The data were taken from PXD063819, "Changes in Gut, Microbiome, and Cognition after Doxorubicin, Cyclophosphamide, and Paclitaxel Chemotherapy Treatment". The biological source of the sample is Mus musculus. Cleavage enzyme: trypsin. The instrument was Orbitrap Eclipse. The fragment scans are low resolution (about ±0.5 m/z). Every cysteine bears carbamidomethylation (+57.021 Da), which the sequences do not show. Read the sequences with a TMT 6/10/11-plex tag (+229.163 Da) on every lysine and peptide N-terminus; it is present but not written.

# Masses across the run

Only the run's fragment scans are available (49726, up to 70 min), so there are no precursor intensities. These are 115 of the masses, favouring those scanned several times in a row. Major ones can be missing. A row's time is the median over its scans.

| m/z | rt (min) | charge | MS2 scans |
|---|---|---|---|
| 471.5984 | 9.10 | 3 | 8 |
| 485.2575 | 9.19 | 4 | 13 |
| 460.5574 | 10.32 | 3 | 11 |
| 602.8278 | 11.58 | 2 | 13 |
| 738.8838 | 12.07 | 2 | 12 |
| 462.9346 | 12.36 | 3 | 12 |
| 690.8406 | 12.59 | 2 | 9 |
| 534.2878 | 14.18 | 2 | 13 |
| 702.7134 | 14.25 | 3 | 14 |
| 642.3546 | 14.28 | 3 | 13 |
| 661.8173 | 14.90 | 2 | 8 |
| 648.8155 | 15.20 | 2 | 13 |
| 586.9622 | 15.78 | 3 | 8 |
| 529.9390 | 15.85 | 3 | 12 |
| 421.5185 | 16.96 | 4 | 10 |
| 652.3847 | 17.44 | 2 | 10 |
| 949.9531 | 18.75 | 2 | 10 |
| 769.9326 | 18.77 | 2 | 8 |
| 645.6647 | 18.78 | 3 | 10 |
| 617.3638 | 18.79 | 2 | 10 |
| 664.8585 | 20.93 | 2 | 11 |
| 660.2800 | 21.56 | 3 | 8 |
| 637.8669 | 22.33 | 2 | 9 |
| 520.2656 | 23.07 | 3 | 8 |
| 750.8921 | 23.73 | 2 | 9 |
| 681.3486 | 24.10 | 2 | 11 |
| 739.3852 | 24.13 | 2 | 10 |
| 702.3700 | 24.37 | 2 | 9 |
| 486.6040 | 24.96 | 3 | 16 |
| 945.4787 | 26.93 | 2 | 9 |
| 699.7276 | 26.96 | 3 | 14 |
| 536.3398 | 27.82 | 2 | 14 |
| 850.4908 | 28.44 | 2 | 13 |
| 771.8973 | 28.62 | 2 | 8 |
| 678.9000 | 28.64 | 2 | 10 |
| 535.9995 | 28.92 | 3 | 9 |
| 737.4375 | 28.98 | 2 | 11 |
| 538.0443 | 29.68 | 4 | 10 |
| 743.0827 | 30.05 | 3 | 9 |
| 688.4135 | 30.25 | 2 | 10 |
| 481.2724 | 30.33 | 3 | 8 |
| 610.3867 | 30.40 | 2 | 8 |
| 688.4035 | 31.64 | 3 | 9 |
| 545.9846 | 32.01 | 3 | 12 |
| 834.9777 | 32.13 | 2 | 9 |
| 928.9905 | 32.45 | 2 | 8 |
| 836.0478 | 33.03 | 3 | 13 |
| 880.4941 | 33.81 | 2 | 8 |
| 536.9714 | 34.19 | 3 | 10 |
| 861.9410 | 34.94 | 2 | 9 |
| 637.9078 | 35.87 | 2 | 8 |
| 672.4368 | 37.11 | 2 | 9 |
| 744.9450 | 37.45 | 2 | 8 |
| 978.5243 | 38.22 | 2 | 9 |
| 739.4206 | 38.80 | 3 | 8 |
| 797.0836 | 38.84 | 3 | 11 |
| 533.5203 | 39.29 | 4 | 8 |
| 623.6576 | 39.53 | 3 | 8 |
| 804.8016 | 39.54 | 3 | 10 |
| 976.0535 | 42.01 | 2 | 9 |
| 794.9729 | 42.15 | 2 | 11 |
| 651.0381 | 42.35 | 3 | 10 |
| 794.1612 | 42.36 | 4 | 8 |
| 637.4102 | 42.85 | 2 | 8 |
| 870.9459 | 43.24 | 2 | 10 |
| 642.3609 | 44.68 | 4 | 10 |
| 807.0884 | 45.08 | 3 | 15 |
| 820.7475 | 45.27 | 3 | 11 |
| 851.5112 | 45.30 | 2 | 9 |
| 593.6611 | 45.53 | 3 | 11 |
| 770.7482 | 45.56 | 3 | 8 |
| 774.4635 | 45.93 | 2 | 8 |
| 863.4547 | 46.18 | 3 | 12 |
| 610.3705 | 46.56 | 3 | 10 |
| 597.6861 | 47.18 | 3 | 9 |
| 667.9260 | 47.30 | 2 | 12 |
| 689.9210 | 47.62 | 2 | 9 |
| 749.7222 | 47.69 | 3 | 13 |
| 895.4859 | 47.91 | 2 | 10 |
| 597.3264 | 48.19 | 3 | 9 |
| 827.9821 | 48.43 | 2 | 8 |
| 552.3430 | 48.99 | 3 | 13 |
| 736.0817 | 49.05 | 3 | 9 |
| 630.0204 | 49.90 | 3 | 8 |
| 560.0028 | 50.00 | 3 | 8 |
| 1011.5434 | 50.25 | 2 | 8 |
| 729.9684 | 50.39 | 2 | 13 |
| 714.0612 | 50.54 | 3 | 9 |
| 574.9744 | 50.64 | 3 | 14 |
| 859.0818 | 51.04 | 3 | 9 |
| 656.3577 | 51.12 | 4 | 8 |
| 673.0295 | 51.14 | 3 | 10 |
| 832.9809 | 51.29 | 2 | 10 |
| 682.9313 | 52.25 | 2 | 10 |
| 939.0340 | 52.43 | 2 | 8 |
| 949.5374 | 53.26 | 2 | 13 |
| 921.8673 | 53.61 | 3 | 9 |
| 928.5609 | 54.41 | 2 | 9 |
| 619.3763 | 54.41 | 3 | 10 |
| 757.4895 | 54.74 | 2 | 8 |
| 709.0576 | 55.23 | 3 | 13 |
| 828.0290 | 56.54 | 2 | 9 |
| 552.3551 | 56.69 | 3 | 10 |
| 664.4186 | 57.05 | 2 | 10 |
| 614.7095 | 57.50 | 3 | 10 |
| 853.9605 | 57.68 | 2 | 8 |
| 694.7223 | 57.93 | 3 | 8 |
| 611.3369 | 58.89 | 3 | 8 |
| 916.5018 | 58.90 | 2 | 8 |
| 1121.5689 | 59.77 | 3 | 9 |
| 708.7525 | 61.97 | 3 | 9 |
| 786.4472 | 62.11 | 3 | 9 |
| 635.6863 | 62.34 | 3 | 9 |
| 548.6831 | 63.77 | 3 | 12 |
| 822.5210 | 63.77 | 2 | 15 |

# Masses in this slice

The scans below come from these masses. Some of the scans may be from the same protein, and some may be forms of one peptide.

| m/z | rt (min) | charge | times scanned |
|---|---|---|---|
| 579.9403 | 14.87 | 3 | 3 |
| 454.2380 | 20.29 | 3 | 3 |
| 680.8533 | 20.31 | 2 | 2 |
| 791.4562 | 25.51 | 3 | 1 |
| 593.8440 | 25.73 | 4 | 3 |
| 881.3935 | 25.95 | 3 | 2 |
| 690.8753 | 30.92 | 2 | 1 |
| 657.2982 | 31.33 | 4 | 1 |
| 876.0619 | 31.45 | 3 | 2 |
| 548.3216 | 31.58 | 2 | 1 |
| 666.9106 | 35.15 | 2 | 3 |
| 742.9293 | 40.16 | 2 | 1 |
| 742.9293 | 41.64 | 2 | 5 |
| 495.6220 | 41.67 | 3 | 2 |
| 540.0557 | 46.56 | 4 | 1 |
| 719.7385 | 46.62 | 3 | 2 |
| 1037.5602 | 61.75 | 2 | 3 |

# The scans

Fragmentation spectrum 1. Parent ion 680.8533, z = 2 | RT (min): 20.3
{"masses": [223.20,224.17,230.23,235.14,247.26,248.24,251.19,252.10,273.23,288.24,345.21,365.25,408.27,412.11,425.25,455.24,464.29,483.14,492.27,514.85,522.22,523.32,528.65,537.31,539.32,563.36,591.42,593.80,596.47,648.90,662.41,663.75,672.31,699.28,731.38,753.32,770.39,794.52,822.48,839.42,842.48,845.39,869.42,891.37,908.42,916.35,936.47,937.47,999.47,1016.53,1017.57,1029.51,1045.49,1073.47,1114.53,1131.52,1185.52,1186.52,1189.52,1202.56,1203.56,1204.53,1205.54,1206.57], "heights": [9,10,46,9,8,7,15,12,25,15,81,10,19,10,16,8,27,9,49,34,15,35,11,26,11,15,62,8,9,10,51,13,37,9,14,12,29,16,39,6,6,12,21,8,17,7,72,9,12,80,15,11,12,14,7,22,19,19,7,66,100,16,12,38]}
Annotated peaks:
  288.24 y2
  425.25 y3
  539.32 y4
  699.28 y5
  770.39 y6
  869.42 y7
  1016.53 y8
  345.21 b1
  492.27 b2
  591.42 b3
  662.41 b4
  822.48 b5
  936.47 b6
  1073.47 b7
  537.31 b7^2
  593.80 b8^2
  408.27 y3-17
  753.32 y6-17
  999.47 y8-17
  464.29 a2
  563.36 a3
  1045.49 a7
  937.47 b6 M+1
  1017.57 y8 M+1
Rank 1: DFVACNHLR - near certain
From: Inactive pancreatic lipase-related protein 1 (Pnliprp1, Q5BKQ4)

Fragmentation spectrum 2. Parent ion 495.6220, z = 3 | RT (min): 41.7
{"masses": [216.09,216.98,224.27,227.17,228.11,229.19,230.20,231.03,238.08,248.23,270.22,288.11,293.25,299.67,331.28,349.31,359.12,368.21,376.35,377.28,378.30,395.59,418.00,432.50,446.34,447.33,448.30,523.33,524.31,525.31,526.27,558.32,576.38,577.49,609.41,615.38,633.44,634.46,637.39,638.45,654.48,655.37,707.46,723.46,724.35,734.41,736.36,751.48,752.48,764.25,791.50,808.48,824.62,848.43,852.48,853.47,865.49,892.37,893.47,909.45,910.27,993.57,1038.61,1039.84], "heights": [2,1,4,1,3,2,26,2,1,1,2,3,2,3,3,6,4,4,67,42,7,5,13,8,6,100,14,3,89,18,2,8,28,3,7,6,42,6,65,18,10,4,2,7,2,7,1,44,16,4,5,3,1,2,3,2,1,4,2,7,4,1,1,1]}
Annotated peaks:
  447.33 y2
  224.27 y2^2
  576.38 y3
  633.44 y4
  734.41 y5
  524.31 b2
  637.39 b3
  751.48 b4
  852.48 b5
  909.45 b6
  1038.61 b7
  558.32 y3-18
  615.38 y4-18
  418.00 b5-18^2
  446.34 b6-18^2
  349.31 a1
  609.41 a3
  376.35 y1 or b4^2
  448.30 y2 M+1
  525.31 b2 M+1
  577.49 y3 M+1
  634.46 y4 M+1
  638.45 b3 M+1
  752.48 b4 M+1
  853.47 b5 M+1
  910.27 b6 M+1
Rank 1: FFLNTGEAK - near certain
From: Inactive pancreatic lipase-related protein 1 (Pnliprp1, Q5BKQ4)

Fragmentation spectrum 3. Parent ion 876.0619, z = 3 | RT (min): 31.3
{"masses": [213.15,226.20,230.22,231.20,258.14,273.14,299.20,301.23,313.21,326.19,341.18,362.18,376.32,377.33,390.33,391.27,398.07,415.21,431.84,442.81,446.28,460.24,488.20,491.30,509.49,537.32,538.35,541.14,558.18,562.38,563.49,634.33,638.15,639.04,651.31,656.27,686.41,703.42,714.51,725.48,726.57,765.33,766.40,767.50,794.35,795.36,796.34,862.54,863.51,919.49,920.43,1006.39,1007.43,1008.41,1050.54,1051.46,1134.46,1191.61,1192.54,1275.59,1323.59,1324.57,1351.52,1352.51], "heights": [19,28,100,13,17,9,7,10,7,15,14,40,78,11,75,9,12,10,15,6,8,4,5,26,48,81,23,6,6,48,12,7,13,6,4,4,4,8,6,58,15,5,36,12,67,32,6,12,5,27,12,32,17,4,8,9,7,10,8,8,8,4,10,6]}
Annotated peaks:
  376.32 y1
  491.30 y2
  562.38 y3
  725.48 y4
  862.54 y5
  431.84 y5^2
  919.49 y6
  460.24 y6^2
  1050.54 y7
  1275.59 y9
  638.15 y9^2
  541.14 y12^3
  390.33 b1
  537.32 b2
  634.33 b3
  794.35 b4
  446.28 b5^2
  1006.39 b6
  1134.46 b7
  1191.61 b8
  1351.52 b9
  362.18 a1
  766.40 a4
  377.33 y1 M+1
  391.27 b1 M+1
  538.35 b2 M+1
  563.49 y3 M+1
  726.57 y4 M+1
  795.36 b4 M+1
  863.51 y5 M+1
  920.43 y6 M+1
  1007.43 b6 M+1
  1192.54 b8 M+1
  1352.51 b9 M+1
Rank 1: CFPCPDQGCPQMGHYADK - near certain
From: Inactive pancreatic lipase-related protein 1 (Pnliprp1, Q5BKQ4)

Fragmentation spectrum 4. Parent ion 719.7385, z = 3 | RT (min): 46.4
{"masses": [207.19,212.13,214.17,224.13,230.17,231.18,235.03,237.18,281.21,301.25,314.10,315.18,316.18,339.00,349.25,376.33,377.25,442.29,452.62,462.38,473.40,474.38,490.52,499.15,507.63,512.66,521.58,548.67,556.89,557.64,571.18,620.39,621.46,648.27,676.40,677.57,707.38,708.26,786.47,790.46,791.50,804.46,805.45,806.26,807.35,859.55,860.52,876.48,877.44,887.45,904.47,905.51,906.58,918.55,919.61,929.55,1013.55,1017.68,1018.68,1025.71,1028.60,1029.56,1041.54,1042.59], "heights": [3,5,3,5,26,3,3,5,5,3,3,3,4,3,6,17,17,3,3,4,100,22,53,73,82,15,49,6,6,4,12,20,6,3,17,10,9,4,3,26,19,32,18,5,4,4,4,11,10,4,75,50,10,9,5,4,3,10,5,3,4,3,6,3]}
Annotated peaks:
  376.33 y1
  473.40 y2
  237.18 y2^2
  620.39 y3
  707.38 y4
  804.46 y5
  918.55 y6
  1017.68 y7
  490.52 b2
  676.40 b3
  790.46 b4
  904.47 b5
  1041.54 b6
  521.58 b6^2
  571.18 b7^2
  786.47 y5-18
  887.45 b5-17
  349.25 a1
  462.38 a2
  876.48 a5
  1013.55 a6
  474.38 y2 M+1
  621.46 y3 M+1
  708.26 y4 M+1
  805.45 y5 M+1
  905.51 b5 M+1
  919.61 y6 M+1
  1018.68 y7 M+1
  1042.59 b6 M+1
Rank 1: FLWNNHVVNPSFPK - near certain
From: Inactive pancreatic lipase-related protein 1 (Pnliprp1, Q5BKQ4)

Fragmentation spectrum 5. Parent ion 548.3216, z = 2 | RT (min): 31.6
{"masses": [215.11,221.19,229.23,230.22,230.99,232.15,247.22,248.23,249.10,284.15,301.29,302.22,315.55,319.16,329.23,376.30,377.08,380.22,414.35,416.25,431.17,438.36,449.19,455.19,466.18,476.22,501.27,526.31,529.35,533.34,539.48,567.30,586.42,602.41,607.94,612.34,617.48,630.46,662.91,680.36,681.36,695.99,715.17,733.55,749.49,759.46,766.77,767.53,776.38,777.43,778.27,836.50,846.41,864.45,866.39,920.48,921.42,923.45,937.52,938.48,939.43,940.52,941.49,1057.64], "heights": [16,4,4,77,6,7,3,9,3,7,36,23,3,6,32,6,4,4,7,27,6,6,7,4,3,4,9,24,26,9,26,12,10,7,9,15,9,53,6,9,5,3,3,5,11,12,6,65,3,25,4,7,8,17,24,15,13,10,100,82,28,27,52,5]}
Annotated peaks:
  232.15 y2
  319.16 y3
  466.18 y4
  567.30 y5
  284.15 y5^2
  680.36 y6
  767.53 y7
  329.23 b1
  416.25 b2
  529.35 b3
  630.46 b4
  777.43 b5
  864.45 b6
  215.11 y2-17
  449.19 y4-17
  612.34 b4-18
  759.46 b5-18
  846.41 b6-18
  301.29 a1
  501.27 a3
  602.41 a4
  836.50 a6
  539.48 p-18^2
  681.36 y6 M+1
  778.27 b5 M+1
Rank 1: VSLTFSGR - near certain
From: Inactive pancreatic lipase-related protein 1 (Pnliprp1, Q5BKQ4)

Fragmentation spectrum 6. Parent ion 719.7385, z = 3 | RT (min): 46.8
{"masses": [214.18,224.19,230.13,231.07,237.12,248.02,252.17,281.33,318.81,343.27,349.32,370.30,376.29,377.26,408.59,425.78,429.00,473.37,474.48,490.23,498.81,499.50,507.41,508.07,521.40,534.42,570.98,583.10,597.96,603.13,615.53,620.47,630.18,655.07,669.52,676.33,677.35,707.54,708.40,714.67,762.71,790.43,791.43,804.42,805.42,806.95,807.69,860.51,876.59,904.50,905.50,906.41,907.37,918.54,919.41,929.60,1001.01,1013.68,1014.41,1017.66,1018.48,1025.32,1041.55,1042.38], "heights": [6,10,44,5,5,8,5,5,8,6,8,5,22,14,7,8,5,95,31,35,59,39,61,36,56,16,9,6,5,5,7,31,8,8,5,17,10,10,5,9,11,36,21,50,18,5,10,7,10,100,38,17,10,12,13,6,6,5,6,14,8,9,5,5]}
The same precursor as scan 4 and at about the same time. Shared peaks include that scan's b6^2, b7^2, y1, y2, y4, y5, y6 and y7.
Annotated peaks:
  376.29 y1
  473.37 y2
  707.54 y4
  804.42 y5
  918.54 y6
  1017.66 y7
  490.23 b2
  676.33 b3
  790.43 b4
  904.50 b5
  1041.55 b6
  521.40 b6^2
  570.98 b7^2
  349.32 a1
  620.47 y3 or b8^2
  474.48 y2 M+1
  708.40 y4 M+1
  791.43 b4 M+1
  805.42 y5 M+1
  905.50 b5 M+1
  1018.48 y7 M+1
Rank 1: FLWNNHVVNPSFPK - near certain
From: Inactive pancreatic lipase-related protein 1 (Pnliprp1, Q5BKQ4)

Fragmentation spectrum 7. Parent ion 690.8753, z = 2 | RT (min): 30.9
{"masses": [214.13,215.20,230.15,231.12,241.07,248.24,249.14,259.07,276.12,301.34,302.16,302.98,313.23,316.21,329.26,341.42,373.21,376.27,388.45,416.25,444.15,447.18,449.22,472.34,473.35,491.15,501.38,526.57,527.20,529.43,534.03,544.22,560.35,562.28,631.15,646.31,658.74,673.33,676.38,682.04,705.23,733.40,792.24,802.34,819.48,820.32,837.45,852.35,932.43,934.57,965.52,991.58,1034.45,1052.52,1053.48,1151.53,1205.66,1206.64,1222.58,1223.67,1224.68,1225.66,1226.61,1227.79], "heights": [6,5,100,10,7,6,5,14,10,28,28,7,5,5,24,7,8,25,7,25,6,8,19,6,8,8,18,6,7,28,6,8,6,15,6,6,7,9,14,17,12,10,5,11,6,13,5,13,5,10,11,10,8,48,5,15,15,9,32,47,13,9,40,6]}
Annotated peaks:
  276.12 y2
  447.18 y4
  705.23 y7
  852.35 y8
  965.52 y9
  1052.52 y10
  329.26 b1
  416.25 b2
  529.43 b3
  676.38 b4
  733.40 b5
  820.32 b6
  934.57 b7
  991.58 b8
  1206.64 b10
  259.07 y2-17
  373.21 y3-17
  544.22 y5-17
  1034.45 y10-18
  301.34 a1
  501.38 a3
  682.04 p-18^2
  1053.48 y10 M+1
Rank 1: VSLFGSNGNTR - near certain
From: Inactive pancreatic lipase-related protein 1 (Pnliprp1, Q5BKQ4)

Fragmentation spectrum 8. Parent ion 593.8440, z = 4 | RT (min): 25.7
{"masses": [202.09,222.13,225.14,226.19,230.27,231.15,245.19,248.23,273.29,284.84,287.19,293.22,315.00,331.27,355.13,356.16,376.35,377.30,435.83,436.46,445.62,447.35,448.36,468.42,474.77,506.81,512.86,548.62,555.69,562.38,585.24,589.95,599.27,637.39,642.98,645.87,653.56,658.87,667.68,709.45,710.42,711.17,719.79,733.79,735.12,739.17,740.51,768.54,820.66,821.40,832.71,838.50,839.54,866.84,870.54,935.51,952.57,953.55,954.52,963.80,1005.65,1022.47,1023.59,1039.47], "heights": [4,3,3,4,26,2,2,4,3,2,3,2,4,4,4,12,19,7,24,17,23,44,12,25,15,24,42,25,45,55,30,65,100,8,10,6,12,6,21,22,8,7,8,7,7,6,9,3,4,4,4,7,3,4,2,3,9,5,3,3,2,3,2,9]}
Annotated peaks:
  376.35 y1
  447.35 y2
  562.38 y3
  709.45 y4
  838.50 y5
  952.57 y6
  1039.47 y7
  287.19 b1
  435.83 b4^2
  512.86 b6^2
  548.62 b7^2
  599.27 b8^2
  667.68 b9^2
  445.62 b9^3
  711.17 b10^2
  832.71 b12^2
  555.69 b12^3
  963.80 b14^2
  642.98 b14^3
  935.51 y6-17
  377.30 y1 M+1
  448.36 y2 M+1
  710.42 y4 M+1
  839.54 y5 M+1
  953.55 y6 M+1
Rank 1: GIIKPGATHSNEFDAK - near certain
From: Inactive pancreatic lipase-related protein 1 (Pnliprp1, Q5BKQ4)

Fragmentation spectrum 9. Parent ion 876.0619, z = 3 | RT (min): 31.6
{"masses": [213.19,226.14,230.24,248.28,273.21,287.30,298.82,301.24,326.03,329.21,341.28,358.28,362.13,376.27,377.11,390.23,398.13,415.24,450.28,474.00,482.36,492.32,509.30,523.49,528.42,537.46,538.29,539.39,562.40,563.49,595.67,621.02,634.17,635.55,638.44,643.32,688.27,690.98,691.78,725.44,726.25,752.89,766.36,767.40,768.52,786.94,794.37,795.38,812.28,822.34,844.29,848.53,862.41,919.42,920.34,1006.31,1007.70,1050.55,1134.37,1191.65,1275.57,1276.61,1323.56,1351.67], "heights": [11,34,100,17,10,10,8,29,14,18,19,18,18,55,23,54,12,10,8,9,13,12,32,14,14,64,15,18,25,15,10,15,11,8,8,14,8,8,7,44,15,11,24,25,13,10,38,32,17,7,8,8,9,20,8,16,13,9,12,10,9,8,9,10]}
Same precursor as scan 3 and at about the same time. Recurring here: scan 3's y1, y3, y4, y5, y6, y7, y9 and y9^2.
Annotated peaks:
  376.27 y1
  562.40 y3
  725.44 y4
  862.41 y5
  919.42 y6
  1050.55 y7
  1275.57 y9
  638.44 y9^2
  390.23 b1
  537.46 b2
  794.37 b4
  1006.31 b6
  1134.37 b7
  1191.65 b8
  1351.67 b9
  358.28 y1-18
  362.13 a1
  509.30 a2
  766.36 a4
  538.29 b2 M+1
  726.25 y4 M+1
  920.34 y6 M+1
  1276.61 y9 M+1
Rank 1: CFPCPDQGCPQMGHYADK - near certain
From: Inactive pancreatic lipase-related protein 1 (Pnliprp1, Q5BKQ4)

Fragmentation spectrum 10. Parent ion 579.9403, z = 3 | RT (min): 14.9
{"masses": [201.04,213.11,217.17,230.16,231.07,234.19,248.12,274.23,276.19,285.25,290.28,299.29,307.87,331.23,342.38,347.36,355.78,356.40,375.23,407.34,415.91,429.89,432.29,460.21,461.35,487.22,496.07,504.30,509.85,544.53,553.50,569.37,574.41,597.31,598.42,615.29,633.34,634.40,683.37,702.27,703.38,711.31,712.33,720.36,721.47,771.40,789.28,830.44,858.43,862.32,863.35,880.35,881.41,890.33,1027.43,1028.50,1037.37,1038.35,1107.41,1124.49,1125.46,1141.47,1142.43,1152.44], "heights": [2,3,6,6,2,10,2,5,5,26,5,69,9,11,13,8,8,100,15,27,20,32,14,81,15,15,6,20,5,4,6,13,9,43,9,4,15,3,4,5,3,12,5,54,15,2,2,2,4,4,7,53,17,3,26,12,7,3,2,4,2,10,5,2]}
Annotated peaks:
  274.23 y2
  375.23 y3
  504.30 y4
  633.34 y5
  720.36 y6
  880.35 y7
  1027.43 y8
  1141.47 y9
  331.23 b1
  460.21 b2
  597.31 b3
  299.29 b3^2
  711.31 b4
  356.40 b4^2
  858.43 b5
  429.89 b5^2
  509.85 b6^2
  487.22 y4-17
  615.29 y5-18
  862.32 y7-18
  863.35 y7-17
  1124.49 y9-17
  432.29 a2
  569.37 a3
  683.37 a4
  830.44 a5
  461.35 b2 M+1
  598.42 b3 M+1
  634.40 y5 M+1
  712.33 b4 M+1
  721.47 y6 M+1
  881.41 y7 M+1
  1028.50 y8 M+1
  1125.46 y9-17 M+1
  1142.43 y9 M+1
Rank 1: TEHNFCSEETVR - near certain
From: Inactive pancreatic lipase-related protein 1 (Pnliprp1, Q5BKQ4)

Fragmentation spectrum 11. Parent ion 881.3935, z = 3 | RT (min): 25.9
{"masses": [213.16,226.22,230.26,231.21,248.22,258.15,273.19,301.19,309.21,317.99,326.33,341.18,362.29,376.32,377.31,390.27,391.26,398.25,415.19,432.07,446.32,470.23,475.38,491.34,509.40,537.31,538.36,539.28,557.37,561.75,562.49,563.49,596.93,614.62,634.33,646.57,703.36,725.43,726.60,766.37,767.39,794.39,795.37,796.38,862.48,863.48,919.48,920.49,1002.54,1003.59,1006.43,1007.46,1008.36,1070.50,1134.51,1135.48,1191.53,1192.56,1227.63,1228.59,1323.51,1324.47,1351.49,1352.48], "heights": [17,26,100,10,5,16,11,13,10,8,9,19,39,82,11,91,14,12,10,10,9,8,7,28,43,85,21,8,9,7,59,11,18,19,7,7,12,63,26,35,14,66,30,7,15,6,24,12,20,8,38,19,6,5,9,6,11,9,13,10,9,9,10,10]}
Against scan 3, the neutral mass is about 15.99 Da heavier. Recurring here: scan 3's b8, b9, y1, y2, y3, y4, y5 and y6. Moved by the same mass, divided by the ion's charge: scan 3's y9^2 to 646.57.
Annotated peaks:
  376.32 y1
  491.34 y2
  562.49 y3
  725.43 y4
  862.48 y5
  919.48 y6
  646.57 y9^2
  390.27 b1
  537.31 b2
  634.33 b3
  794.39 b4
  1006.43 b6
  1134.51 b7
  1191.53 b8
  1351.49 b9
  362.29 a1
  509.40 a2
  766.37 a4
  377.31 y1 M+1
  391.26 b1 M+1
  538.36 b2 M+1
  563.49 y3 M+1
  795.37 b4 M+1
  920.49 y6 M+1
  1007.46 b6 M+1
  1135.48 b7 M+1
  1192.56 b8 M+1
  1352.48 b9 M+1
Rank 1: CFPCPDQGCPQM(+15.99)GHYADK - near certain
From: Inactive pancreatic lipase-related protein 1 (Pnliprp1, Q5BKQ4)

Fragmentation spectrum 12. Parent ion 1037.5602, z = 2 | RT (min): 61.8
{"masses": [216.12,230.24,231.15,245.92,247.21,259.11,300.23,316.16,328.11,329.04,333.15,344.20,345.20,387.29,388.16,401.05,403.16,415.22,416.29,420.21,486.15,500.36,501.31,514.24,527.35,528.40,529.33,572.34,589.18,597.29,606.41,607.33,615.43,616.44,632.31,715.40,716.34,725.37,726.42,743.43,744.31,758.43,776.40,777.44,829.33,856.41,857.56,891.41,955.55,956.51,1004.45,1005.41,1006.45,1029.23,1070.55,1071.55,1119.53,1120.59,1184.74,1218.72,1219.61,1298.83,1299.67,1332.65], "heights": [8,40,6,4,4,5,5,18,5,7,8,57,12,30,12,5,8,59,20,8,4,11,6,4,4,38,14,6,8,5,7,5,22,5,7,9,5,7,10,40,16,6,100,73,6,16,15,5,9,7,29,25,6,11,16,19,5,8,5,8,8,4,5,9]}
Annotated peaks:
  333.15 y3
  420.21 y4
  606.41 y5
  776.40 y7
  891.41 y8
  1004.45 y9
  1119.53 y10
  1218.72 y11
  344.20 b1
  415.22 b2
  528.40 b3
  615.43 b4
  743.43 b5
  856.41 b6
  955.55 b7
  1070.55 b8
  1298.83 b10
  259.11 y2-17
  403.16 y4-17
  589.18 y5-17
  758.43 y7-18
  597.29 b4-18
  725.37 b5-18
  726.42 b5-17
  387.29 a2
  500.36 a3
  715.40 a5
  316.16 a1 or y3-17
  416.29 b2 M+1
  529.33 b3 M+1
  616.44 b4 M+1
  744.31 b5 M+1
  956.51 b7 M+1
Rank 1: NALSQIVDIDGIWSGTR - near certain
From: Inactive pancreatic lipase-related protein 1 (Pnliprp1, Q5BKQ4)

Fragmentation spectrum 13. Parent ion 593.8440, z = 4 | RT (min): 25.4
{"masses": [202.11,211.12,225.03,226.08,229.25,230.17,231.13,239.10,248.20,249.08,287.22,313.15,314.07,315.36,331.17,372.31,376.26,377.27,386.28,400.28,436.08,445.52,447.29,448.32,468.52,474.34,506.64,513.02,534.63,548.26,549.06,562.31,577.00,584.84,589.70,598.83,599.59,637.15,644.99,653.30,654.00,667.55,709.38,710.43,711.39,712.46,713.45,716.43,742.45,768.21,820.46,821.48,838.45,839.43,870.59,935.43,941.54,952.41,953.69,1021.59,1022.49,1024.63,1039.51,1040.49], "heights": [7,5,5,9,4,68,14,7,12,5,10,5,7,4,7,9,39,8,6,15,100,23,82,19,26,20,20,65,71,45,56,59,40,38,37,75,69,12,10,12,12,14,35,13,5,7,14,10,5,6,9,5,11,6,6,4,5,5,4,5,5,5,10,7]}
The same precursor as scan 8 and at about the same time. Shared peaks include scan 8's b9^3, y1, y2, y3, y4, y5, y6 and y7.
Annotated peaks:
  376.26 y1
  447.29 y2
  562.31 y3
  709.38 y4
  838.45 y5
  952.41 y6
  1039.51 y7
  287.22 b1
  400.28 b2
  870.59 b4
  436.08 b4^2
  1024.63 b6
  513.02 b6^2
  548.26 b7^2
  598.83 b8^2
  667.55 b9^2
  445.52 b9^3
  474.34 b10^3
  820.46 y5-18
  935.43 y6-17
  1021.59 y7-18
  1022.49 y7-17
  372.31 a2
  589.70 p-18^4
  377.27 y1 M+1
  448.32 y2 M+1
  710.43 y4 M+1
  839.43 y5 M+1
  1040.49 y7 M+1
Rank 1: GIIKPGATHSNEFDAK - near certain
From: Inactive pancreatic lipase-related protein 1 (Pnliprp1, Q5BKQ4)

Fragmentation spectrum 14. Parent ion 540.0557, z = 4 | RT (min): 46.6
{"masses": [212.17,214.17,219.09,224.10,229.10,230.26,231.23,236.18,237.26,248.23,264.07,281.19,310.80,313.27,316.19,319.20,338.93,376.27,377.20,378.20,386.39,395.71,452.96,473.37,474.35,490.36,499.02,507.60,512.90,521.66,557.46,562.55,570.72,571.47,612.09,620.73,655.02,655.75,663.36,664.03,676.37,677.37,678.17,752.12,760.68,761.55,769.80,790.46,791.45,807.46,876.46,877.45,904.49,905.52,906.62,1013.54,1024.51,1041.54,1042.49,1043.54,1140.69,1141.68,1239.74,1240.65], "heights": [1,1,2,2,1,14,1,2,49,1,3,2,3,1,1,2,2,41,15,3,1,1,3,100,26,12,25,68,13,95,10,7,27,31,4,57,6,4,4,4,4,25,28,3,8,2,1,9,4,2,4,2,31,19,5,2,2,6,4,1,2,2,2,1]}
Same neutral mass as scan 4, in a different charge state and at about the same time. Shared peaks include that scan's b4, b5, b6, b6^2, b7^2, y1, y2 and y2^2.
Annotated peaks:
  376.27 y1
  473.37 y2
  237.26 y2^2
  310.80 y3^2
  490.36 b2
  676.37 b3
  790.46 b4
  904.49 b5
  1041.54 b6
  521.66 b6^2
  1140.69 b7
  570.72 b7^2
  620.73 b8^2
  677.37 b9^2
  876.46 a5
  474.35 y2 M+1
  791.45 b4 M+1
  905.52 b5 M+1
  1042.49 b6 M+1
  1141.68 b7 M+1
Rank 1: FLWNNHVVNPSFPK - near certain
From: Inactive pancreatic lipase-related protein 1 (Pnliprp1, Q5BKQ4)

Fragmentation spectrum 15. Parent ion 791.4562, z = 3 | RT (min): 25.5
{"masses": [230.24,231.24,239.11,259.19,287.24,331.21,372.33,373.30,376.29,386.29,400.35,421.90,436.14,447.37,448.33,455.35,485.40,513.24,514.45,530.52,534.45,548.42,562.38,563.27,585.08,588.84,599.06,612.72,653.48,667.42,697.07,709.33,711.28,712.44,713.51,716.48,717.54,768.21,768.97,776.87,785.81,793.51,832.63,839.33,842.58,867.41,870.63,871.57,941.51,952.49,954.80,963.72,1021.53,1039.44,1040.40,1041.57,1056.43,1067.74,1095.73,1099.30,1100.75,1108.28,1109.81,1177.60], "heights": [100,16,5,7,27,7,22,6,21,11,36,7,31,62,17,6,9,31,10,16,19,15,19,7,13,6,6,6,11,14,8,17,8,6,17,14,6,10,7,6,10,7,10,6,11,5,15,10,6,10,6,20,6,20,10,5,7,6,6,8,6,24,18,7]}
Same neutral mass as scan 8, in a different charge state and at about the same time. Recurring here: that scan's b12^2, b14^2, y1, y2, y3, y4, y6 and y7.
Annotated peaks:
  376.29 y1
  447.37 y2
  562.38 y3
  709.33 y4
  952.49 y6
  1039.44 y7
  588.84 y8^2
  287.24 b1
  400.35 b2
  870.63 b4
  436.14 b4^2
  1095.73 b7
  548.42 b7^2
  599.06 b8^2
  667.42 b9^2
  711.28 b10^2
  768.21 b11^2
  832.63 b12^2
  963.72 b14^2
  1021.53 y7-18
  259.19 a1
  372.33 a2
  485.40 a3
  1067.74 a7
  513.24 b3 or b6^2
  785.81 p-18^3
  448.33 y2 M+1
  563.27 y3 M+1
  871.57 b4 M+1
  1040.40 y7 M+1
Rank 1: GIIKPGATHSNEFDAK - near certain
From: Inactive pancreatic lipase-related protein 1 (Pnliprp1, Q5BKQ4)

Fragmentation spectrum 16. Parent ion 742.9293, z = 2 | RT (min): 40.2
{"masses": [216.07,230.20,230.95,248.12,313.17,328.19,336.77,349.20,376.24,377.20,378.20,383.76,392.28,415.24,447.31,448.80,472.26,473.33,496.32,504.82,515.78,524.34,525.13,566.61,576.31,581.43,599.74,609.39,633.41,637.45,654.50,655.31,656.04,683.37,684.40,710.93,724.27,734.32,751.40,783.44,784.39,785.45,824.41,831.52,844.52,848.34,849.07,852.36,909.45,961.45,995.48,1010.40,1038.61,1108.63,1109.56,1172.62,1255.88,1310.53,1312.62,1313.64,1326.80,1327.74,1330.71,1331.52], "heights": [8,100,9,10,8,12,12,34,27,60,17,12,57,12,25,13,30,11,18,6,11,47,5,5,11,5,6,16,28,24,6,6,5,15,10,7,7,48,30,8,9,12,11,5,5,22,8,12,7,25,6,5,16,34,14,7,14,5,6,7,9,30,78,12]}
The same neutral mass as scan 2, in a different charge state, but 2 min earlier. Shared peaks include scan 2's b3, b4, b5, b6, b7, y2, y3 and y4.
Annotated peaks:
  376.24 y1
  447.31 y2
  576.31 y3
  633.41 y4
  848.34 y6
  961.45 y7
  1108.63 y8
  377.20 b1
  524.34 b2
  637.45 b3
  751.40 b4
  852.36 b5
  909.45 b6
  1038.61 b7
  831.52 y6-17
  472.26 y7-18^2
  349.20 a1
  496.32 a2
  609.39 a3
  378.20 b1 M+1
Rank 1: FFLNTGEAK - near certain
From: Inactive pancreatic lipase-related protein 1 (Pnliprp1, Q5BKQ4)

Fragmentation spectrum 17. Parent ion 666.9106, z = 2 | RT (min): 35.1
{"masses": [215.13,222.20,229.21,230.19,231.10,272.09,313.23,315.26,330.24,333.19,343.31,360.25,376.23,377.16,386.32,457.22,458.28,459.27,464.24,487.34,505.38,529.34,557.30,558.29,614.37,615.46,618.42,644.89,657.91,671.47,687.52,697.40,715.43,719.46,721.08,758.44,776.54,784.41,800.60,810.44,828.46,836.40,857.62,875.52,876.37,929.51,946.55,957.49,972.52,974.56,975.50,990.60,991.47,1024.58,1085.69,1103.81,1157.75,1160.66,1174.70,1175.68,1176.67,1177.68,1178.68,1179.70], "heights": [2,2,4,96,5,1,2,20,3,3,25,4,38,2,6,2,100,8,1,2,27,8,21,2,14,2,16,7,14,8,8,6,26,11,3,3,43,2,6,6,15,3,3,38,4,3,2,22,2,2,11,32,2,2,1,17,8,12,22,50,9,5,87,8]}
Annotated peaks:
  376.23 y1
  505.38 y2
  618.42 y3
  719.46 y4
  360.25 y4^2
  776.54 y5
  875.52 y6
  990.60 y7
  343.31 b1
  458.28 b2
  557.30 b3
  614.37 b4
  715.43 b5
  828.46 b6
  957.49 b7
  487.34 y2-18
  758.44 y5-18
  857.62 y6-18
  972.52 y7-18
  697.40 b5-18
  810.44 b6-18
  315.26 a1
  529.34 a3
  687.52 a5
  800.60 a6
  929.51 a7
  657.91 p-18^2
  377.16 y1 M+1
  459.27 b2 M+1
  558.29 b3 M+1
  615.46 b4 M+1
  876.37 y6 M+1
  991.47 y7 M+1
Rank 1: LDVGTIEK - near certain
From: Inactive pancreatic lipase-related protein 1 (Pnliprp1, Q5BKQ4)

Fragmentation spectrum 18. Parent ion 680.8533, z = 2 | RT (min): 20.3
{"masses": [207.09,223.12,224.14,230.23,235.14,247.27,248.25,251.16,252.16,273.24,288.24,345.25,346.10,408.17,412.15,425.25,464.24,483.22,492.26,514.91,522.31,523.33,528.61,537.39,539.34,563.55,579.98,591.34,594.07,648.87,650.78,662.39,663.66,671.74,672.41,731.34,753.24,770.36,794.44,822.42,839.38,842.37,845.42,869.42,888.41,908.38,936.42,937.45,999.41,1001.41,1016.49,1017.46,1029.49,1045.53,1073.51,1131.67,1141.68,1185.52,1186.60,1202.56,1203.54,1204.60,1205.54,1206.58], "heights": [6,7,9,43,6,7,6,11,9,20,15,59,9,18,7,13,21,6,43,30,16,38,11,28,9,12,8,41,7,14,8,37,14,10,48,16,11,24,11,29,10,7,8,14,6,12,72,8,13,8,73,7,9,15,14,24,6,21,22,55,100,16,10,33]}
The same precursor as scan 1 and at about the same time. Recurring here: that scan's b7, b7^2, y2, y3, y4, y6, y7 and y8.
Annotated peaks:
  288.24 y2
  425.25 y3
  539.34 y4
  770.36 y6
  869.42 y7
  1016.49 y8
  345.25 b1
  492.26 b2
  591.34 b3
  662.39 b4
  822.42 b5
  936.42 b6
  1073.51 b7
  537.39 b7^2
  1186.60 b8
  408.17 y3-17
  522.31 y4-17
  464.24 a2
  794.44 a5
  1045.53 a7
  671.74 p-18^2
  937.45 b6 M+1
  1017.46 y8 M+1
Rank 1: DFVACNHLR - near certain
From: Inactive pancreatic lipase-related protein 1 (Pnliprp1, Q5BKQ4)

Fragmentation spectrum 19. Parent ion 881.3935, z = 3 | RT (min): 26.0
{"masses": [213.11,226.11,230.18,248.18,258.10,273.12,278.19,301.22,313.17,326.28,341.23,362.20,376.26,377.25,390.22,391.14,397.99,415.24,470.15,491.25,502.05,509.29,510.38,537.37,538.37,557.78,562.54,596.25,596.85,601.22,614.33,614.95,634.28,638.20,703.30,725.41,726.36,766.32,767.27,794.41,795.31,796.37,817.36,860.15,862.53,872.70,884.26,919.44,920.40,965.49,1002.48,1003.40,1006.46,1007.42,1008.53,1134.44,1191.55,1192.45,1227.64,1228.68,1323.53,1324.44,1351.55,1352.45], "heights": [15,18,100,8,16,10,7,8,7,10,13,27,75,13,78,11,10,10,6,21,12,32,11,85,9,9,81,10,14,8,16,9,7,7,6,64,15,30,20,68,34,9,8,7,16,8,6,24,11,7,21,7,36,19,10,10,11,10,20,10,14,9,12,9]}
Same precursor as scan 11 and at about the same time. The peaks in common include scan 11's b8, b9, y1, y2, y3, y4, y5 and y6.
Annotated peaks:
  376.26 y1
  491.25 y2
  562.54 y3
  725.41 y4
  862.53 y5
  919.44 y6
  390.22 b1
  537.37 b2
  634.28 b3
  794.41 b4
  1006.46 b6
  1191.55 b8
  1351.55 b9
  362.20 a1
  509.29 a2
  1134.44 b7 or b17^2
  377.25 y1 M+1
  391.14 b1 M+1
  538.37 b2 M+1
  795.31 b4 M+1
  920.40 y6 M+1
  1007.42 b6 M+1
  1192.45 b8 M+1
  1352.45 b9 M+1
Rank 1: CFPCPDQGCPQM(+15.99)GHYADK - near certain
From: Inactive pancreatic lipase-related protein 1 (Pnliprp1, Q5BKQ4)

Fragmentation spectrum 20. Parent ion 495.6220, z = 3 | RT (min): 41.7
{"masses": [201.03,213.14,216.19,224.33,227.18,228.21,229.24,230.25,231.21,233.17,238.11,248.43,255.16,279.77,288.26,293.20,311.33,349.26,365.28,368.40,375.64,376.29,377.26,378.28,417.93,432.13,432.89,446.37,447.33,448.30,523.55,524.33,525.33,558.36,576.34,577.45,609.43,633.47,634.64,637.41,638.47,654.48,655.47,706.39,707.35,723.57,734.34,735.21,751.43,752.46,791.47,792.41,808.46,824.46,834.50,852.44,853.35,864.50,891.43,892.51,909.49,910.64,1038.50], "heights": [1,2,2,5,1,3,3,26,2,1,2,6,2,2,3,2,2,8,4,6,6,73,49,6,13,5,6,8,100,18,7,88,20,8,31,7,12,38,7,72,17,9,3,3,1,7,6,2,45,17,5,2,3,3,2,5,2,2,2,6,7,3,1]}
Same precursor as scan 2 and at about the same time. Recurring here: that scan's b3, b4, b5, b6, y2, y2^2, y3 and y4.
Annotated peaks:
  376.29 y1
  447.33 y2
  224.33 y2^2
  576.34 y3
  633.47 y4
  524.33 b2
  637.41 b3
  751.43 b4
  852.44 b5
  909.49 b6
  558.36 y3-18
  834.50 b5-18
  417.93 b5-18^2
  892.51 b6-17
  446.37 b6-18^2
  349.26 a1
  609.43 a3
  448.30 y2 M+1
  525.33 b2 M+1
  577.45 y3 M+1
  634.64 y4 M+1
  638.47 b3 M+1
  752.46 b4 M+1
  853.35 b5 M+1
  910.64 b6 M+1
Rank 1: FFLNTGEAK - near certain
From: Inactive pancreatic lipase-related protein 1 (Pnliprp1, Q5BKQ4)

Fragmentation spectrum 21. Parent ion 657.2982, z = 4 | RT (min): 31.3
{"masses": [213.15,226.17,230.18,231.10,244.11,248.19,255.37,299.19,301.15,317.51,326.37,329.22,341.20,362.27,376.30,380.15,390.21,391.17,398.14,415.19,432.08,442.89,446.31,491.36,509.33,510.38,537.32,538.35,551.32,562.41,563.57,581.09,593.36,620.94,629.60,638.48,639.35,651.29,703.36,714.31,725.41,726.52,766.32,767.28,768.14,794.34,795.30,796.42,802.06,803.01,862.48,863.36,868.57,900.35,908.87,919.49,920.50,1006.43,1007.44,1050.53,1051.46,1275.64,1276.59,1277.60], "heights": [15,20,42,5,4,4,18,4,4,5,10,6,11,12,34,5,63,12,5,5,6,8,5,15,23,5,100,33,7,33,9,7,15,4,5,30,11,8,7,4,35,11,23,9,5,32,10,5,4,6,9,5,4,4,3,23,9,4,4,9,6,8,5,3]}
The same neutral mass as scan 3, in a different charge state and at about the same time. Recurring here: that scan's y2, y3, y4, y5, y6, y7, y9 and y9^2.
Annotated peaks:
  376.30 y1
  491.36 y2
  562.41 y3
  725.41 y4
  862.48 y5
  919.49 y6
  1050.53 y7
  1275.64 y9
  638.48 y9^2
  868.57 y13^2
  390.21 b1
  537.32 b2
  794.34 b4
  1006.43 b6
  362.27 a1
  509.33 a2
  766.32 a4
  391.17 b1 M+1
  538.35 b2 M+1
  563.57 y3 M+1
  726.52 y4 M+1
  795.30 b4 M+1
  863.36 y5 M+1
  920.50 y6 M+1
  1051.46 y7 M+1
  1276.59 y9 M+1
Rank 1: CFPCPDQGCPQMGHYADK - near certain
From: Inactive pancreatic lipase-related protein 1 (Pnliprp1, Q5BKQ4)

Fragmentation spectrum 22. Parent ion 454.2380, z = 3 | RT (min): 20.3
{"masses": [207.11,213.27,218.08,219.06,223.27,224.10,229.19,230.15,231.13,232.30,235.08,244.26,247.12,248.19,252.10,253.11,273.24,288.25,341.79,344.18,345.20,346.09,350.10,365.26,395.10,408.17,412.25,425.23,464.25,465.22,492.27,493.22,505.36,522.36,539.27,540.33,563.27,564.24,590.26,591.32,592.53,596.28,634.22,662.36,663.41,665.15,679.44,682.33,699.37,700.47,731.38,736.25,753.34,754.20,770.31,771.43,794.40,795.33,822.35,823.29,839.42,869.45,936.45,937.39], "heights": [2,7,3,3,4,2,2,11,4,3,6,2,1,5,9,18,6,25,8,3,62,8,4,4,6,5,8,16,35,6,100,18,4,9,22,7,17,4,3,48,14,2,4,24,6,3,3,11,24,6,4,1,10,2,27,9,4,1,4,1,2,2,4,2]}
The same neutral mass as scan 1, at another charge and at about the same time. Shared peaks include that scan's b5, b6, y2, y3, y4, y5, y6 and y7.
Annotated peaks:
  288.25 y2
  425.23 y3
  539.27 y4
  699.37 y5
  350.10 y5^2
  770.31 y6
  869.45 y7
  345.20 b1
  492.27 b2
  591.32 b3
  662.36 b4
  822.35 b5
  936.45 b6
  682.33 y5-17
  753.34 y6-17
  464.25 a2
  563.27 a3
  493.22 b2 M+1
  540.33 y4 M+1
  663.41 b4 M+1
  700.47 y5 M+1
  754.20 y6-17 M+1
  771.43 y6 M+1
  823.29 b5 M+1
  937.39 b6 M+1
Rank 1: DFVACNHLR - near certain
From: Inactive pancreatic lipase-related protein 1 (Pnliprp1, Q5BKQ4)

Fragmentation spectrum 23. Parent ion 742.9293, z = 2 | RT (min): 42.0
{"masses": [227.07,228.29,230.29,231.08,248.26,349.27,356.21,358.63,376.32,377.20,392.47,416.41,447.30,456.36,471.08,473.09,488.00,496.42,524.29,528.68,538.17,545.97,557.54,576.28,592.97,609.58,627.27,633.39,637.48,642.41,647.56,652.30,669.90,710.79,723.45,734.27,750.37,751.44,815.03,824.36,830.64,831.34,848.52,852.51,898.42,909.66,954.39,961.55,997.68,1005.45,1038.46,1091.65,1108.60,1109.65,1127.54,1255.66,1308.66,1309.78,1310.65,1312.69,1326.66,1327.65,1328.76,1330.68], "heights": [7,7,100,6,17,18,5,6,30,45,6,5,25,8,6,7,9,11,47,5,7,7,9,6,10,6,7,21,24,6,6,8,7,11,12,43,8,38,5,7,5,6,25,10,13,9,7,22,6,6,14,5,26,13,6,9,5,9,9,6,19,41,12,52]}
Same precursor as scan 16, but 2 min later. The peaks in common include scan 16's b7, y1, y2, y3, y4, y6, y7 and y8.
Annotated peaks:
  376.32 y1
  447.30 y2
  576.28 y3
  633.39 y4
  848.52 y6
  961.55 y7
  1108.60 y8
  377.20 b1
  524.29 b2
  637.48 b3
  751.44 b4
  852.51 b5
  909.66 b6
  1038.46 b7
  349.27 a1
  496.42 a2
  723.45 a4
  734.27 p-18^2
Rank 1: FFLNTGEAK - near certain
From: Inactive pancreatic lipase-related protein 1 (Pnliprp1, Q5BKQ4)

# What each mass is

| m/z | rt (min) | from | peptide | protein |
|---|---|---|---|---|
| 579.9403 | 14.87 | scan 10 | TEHNFCSEETVR | Pnliprp1 |
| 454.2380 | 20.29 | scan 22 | DFVACNHLR | Pnliprp1 |
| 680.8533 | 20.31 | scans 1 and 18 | DFVACNHLR | Pnliprp1 |
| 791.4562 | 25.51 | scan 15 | GIIKPGATHSNEFDAK | Pnliprp1 |
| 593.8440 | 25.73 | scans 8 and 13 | GIIKPGATHSNEFDAK | Pnliprp1 |
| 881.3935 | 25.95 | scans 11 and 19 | CFPCPDQGCPQM(+15.99)GHYADK | Pnliprp1 |
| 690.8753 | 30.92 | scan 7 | VSLFGSNGNTR | Pnliprp1 |
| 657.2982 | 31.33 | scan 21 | CFPCPDQGCPQMGHYADK | Pnliprp1 |
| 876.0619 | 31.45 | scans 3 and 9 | CFPCPDQGCPQMGHYADK | Pnliprp1 |
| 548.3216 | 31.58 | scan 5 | VSLTFSGR | Pnliprp1 |
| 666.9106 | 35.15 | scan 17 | LDVGTIEK | Pnliprp1 |
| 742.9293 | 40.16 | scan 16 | FFLNTGEAK | Pnliprp1 |
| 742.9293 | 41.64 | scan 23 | FFLNTGEAK | Pnliprp1 |
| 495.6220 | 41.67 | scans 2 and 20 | FFLNTGEAK | Pnliprp1 |
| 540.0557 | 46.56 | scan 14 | FLWNNHVVNPSFPK | Pnliprp1 |
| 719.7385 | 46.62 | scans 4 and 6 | FLWNNHVVNPSFPK | Pnliprp1 |
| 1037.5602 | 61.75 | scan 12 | NALSQIVDIDGIWSGTR | Pnliprp1 |

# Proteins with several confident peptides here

- Scans 1, 2, 3, 4, 5, 6, 7, 8, 9, 10, 11, 12, 13, 14, 15, 16, 17, 18, 19, 20, 21, 22 and 23: 10 peptides of Inactive pancreatic lipase-related protein 1 (Pnliprp1, Q5BKQ4). These scans cover residues 258-283, 314-331, 343-351, 360-367, 375-385, 392-415, 418-431 and 446-457 of its 473 residues.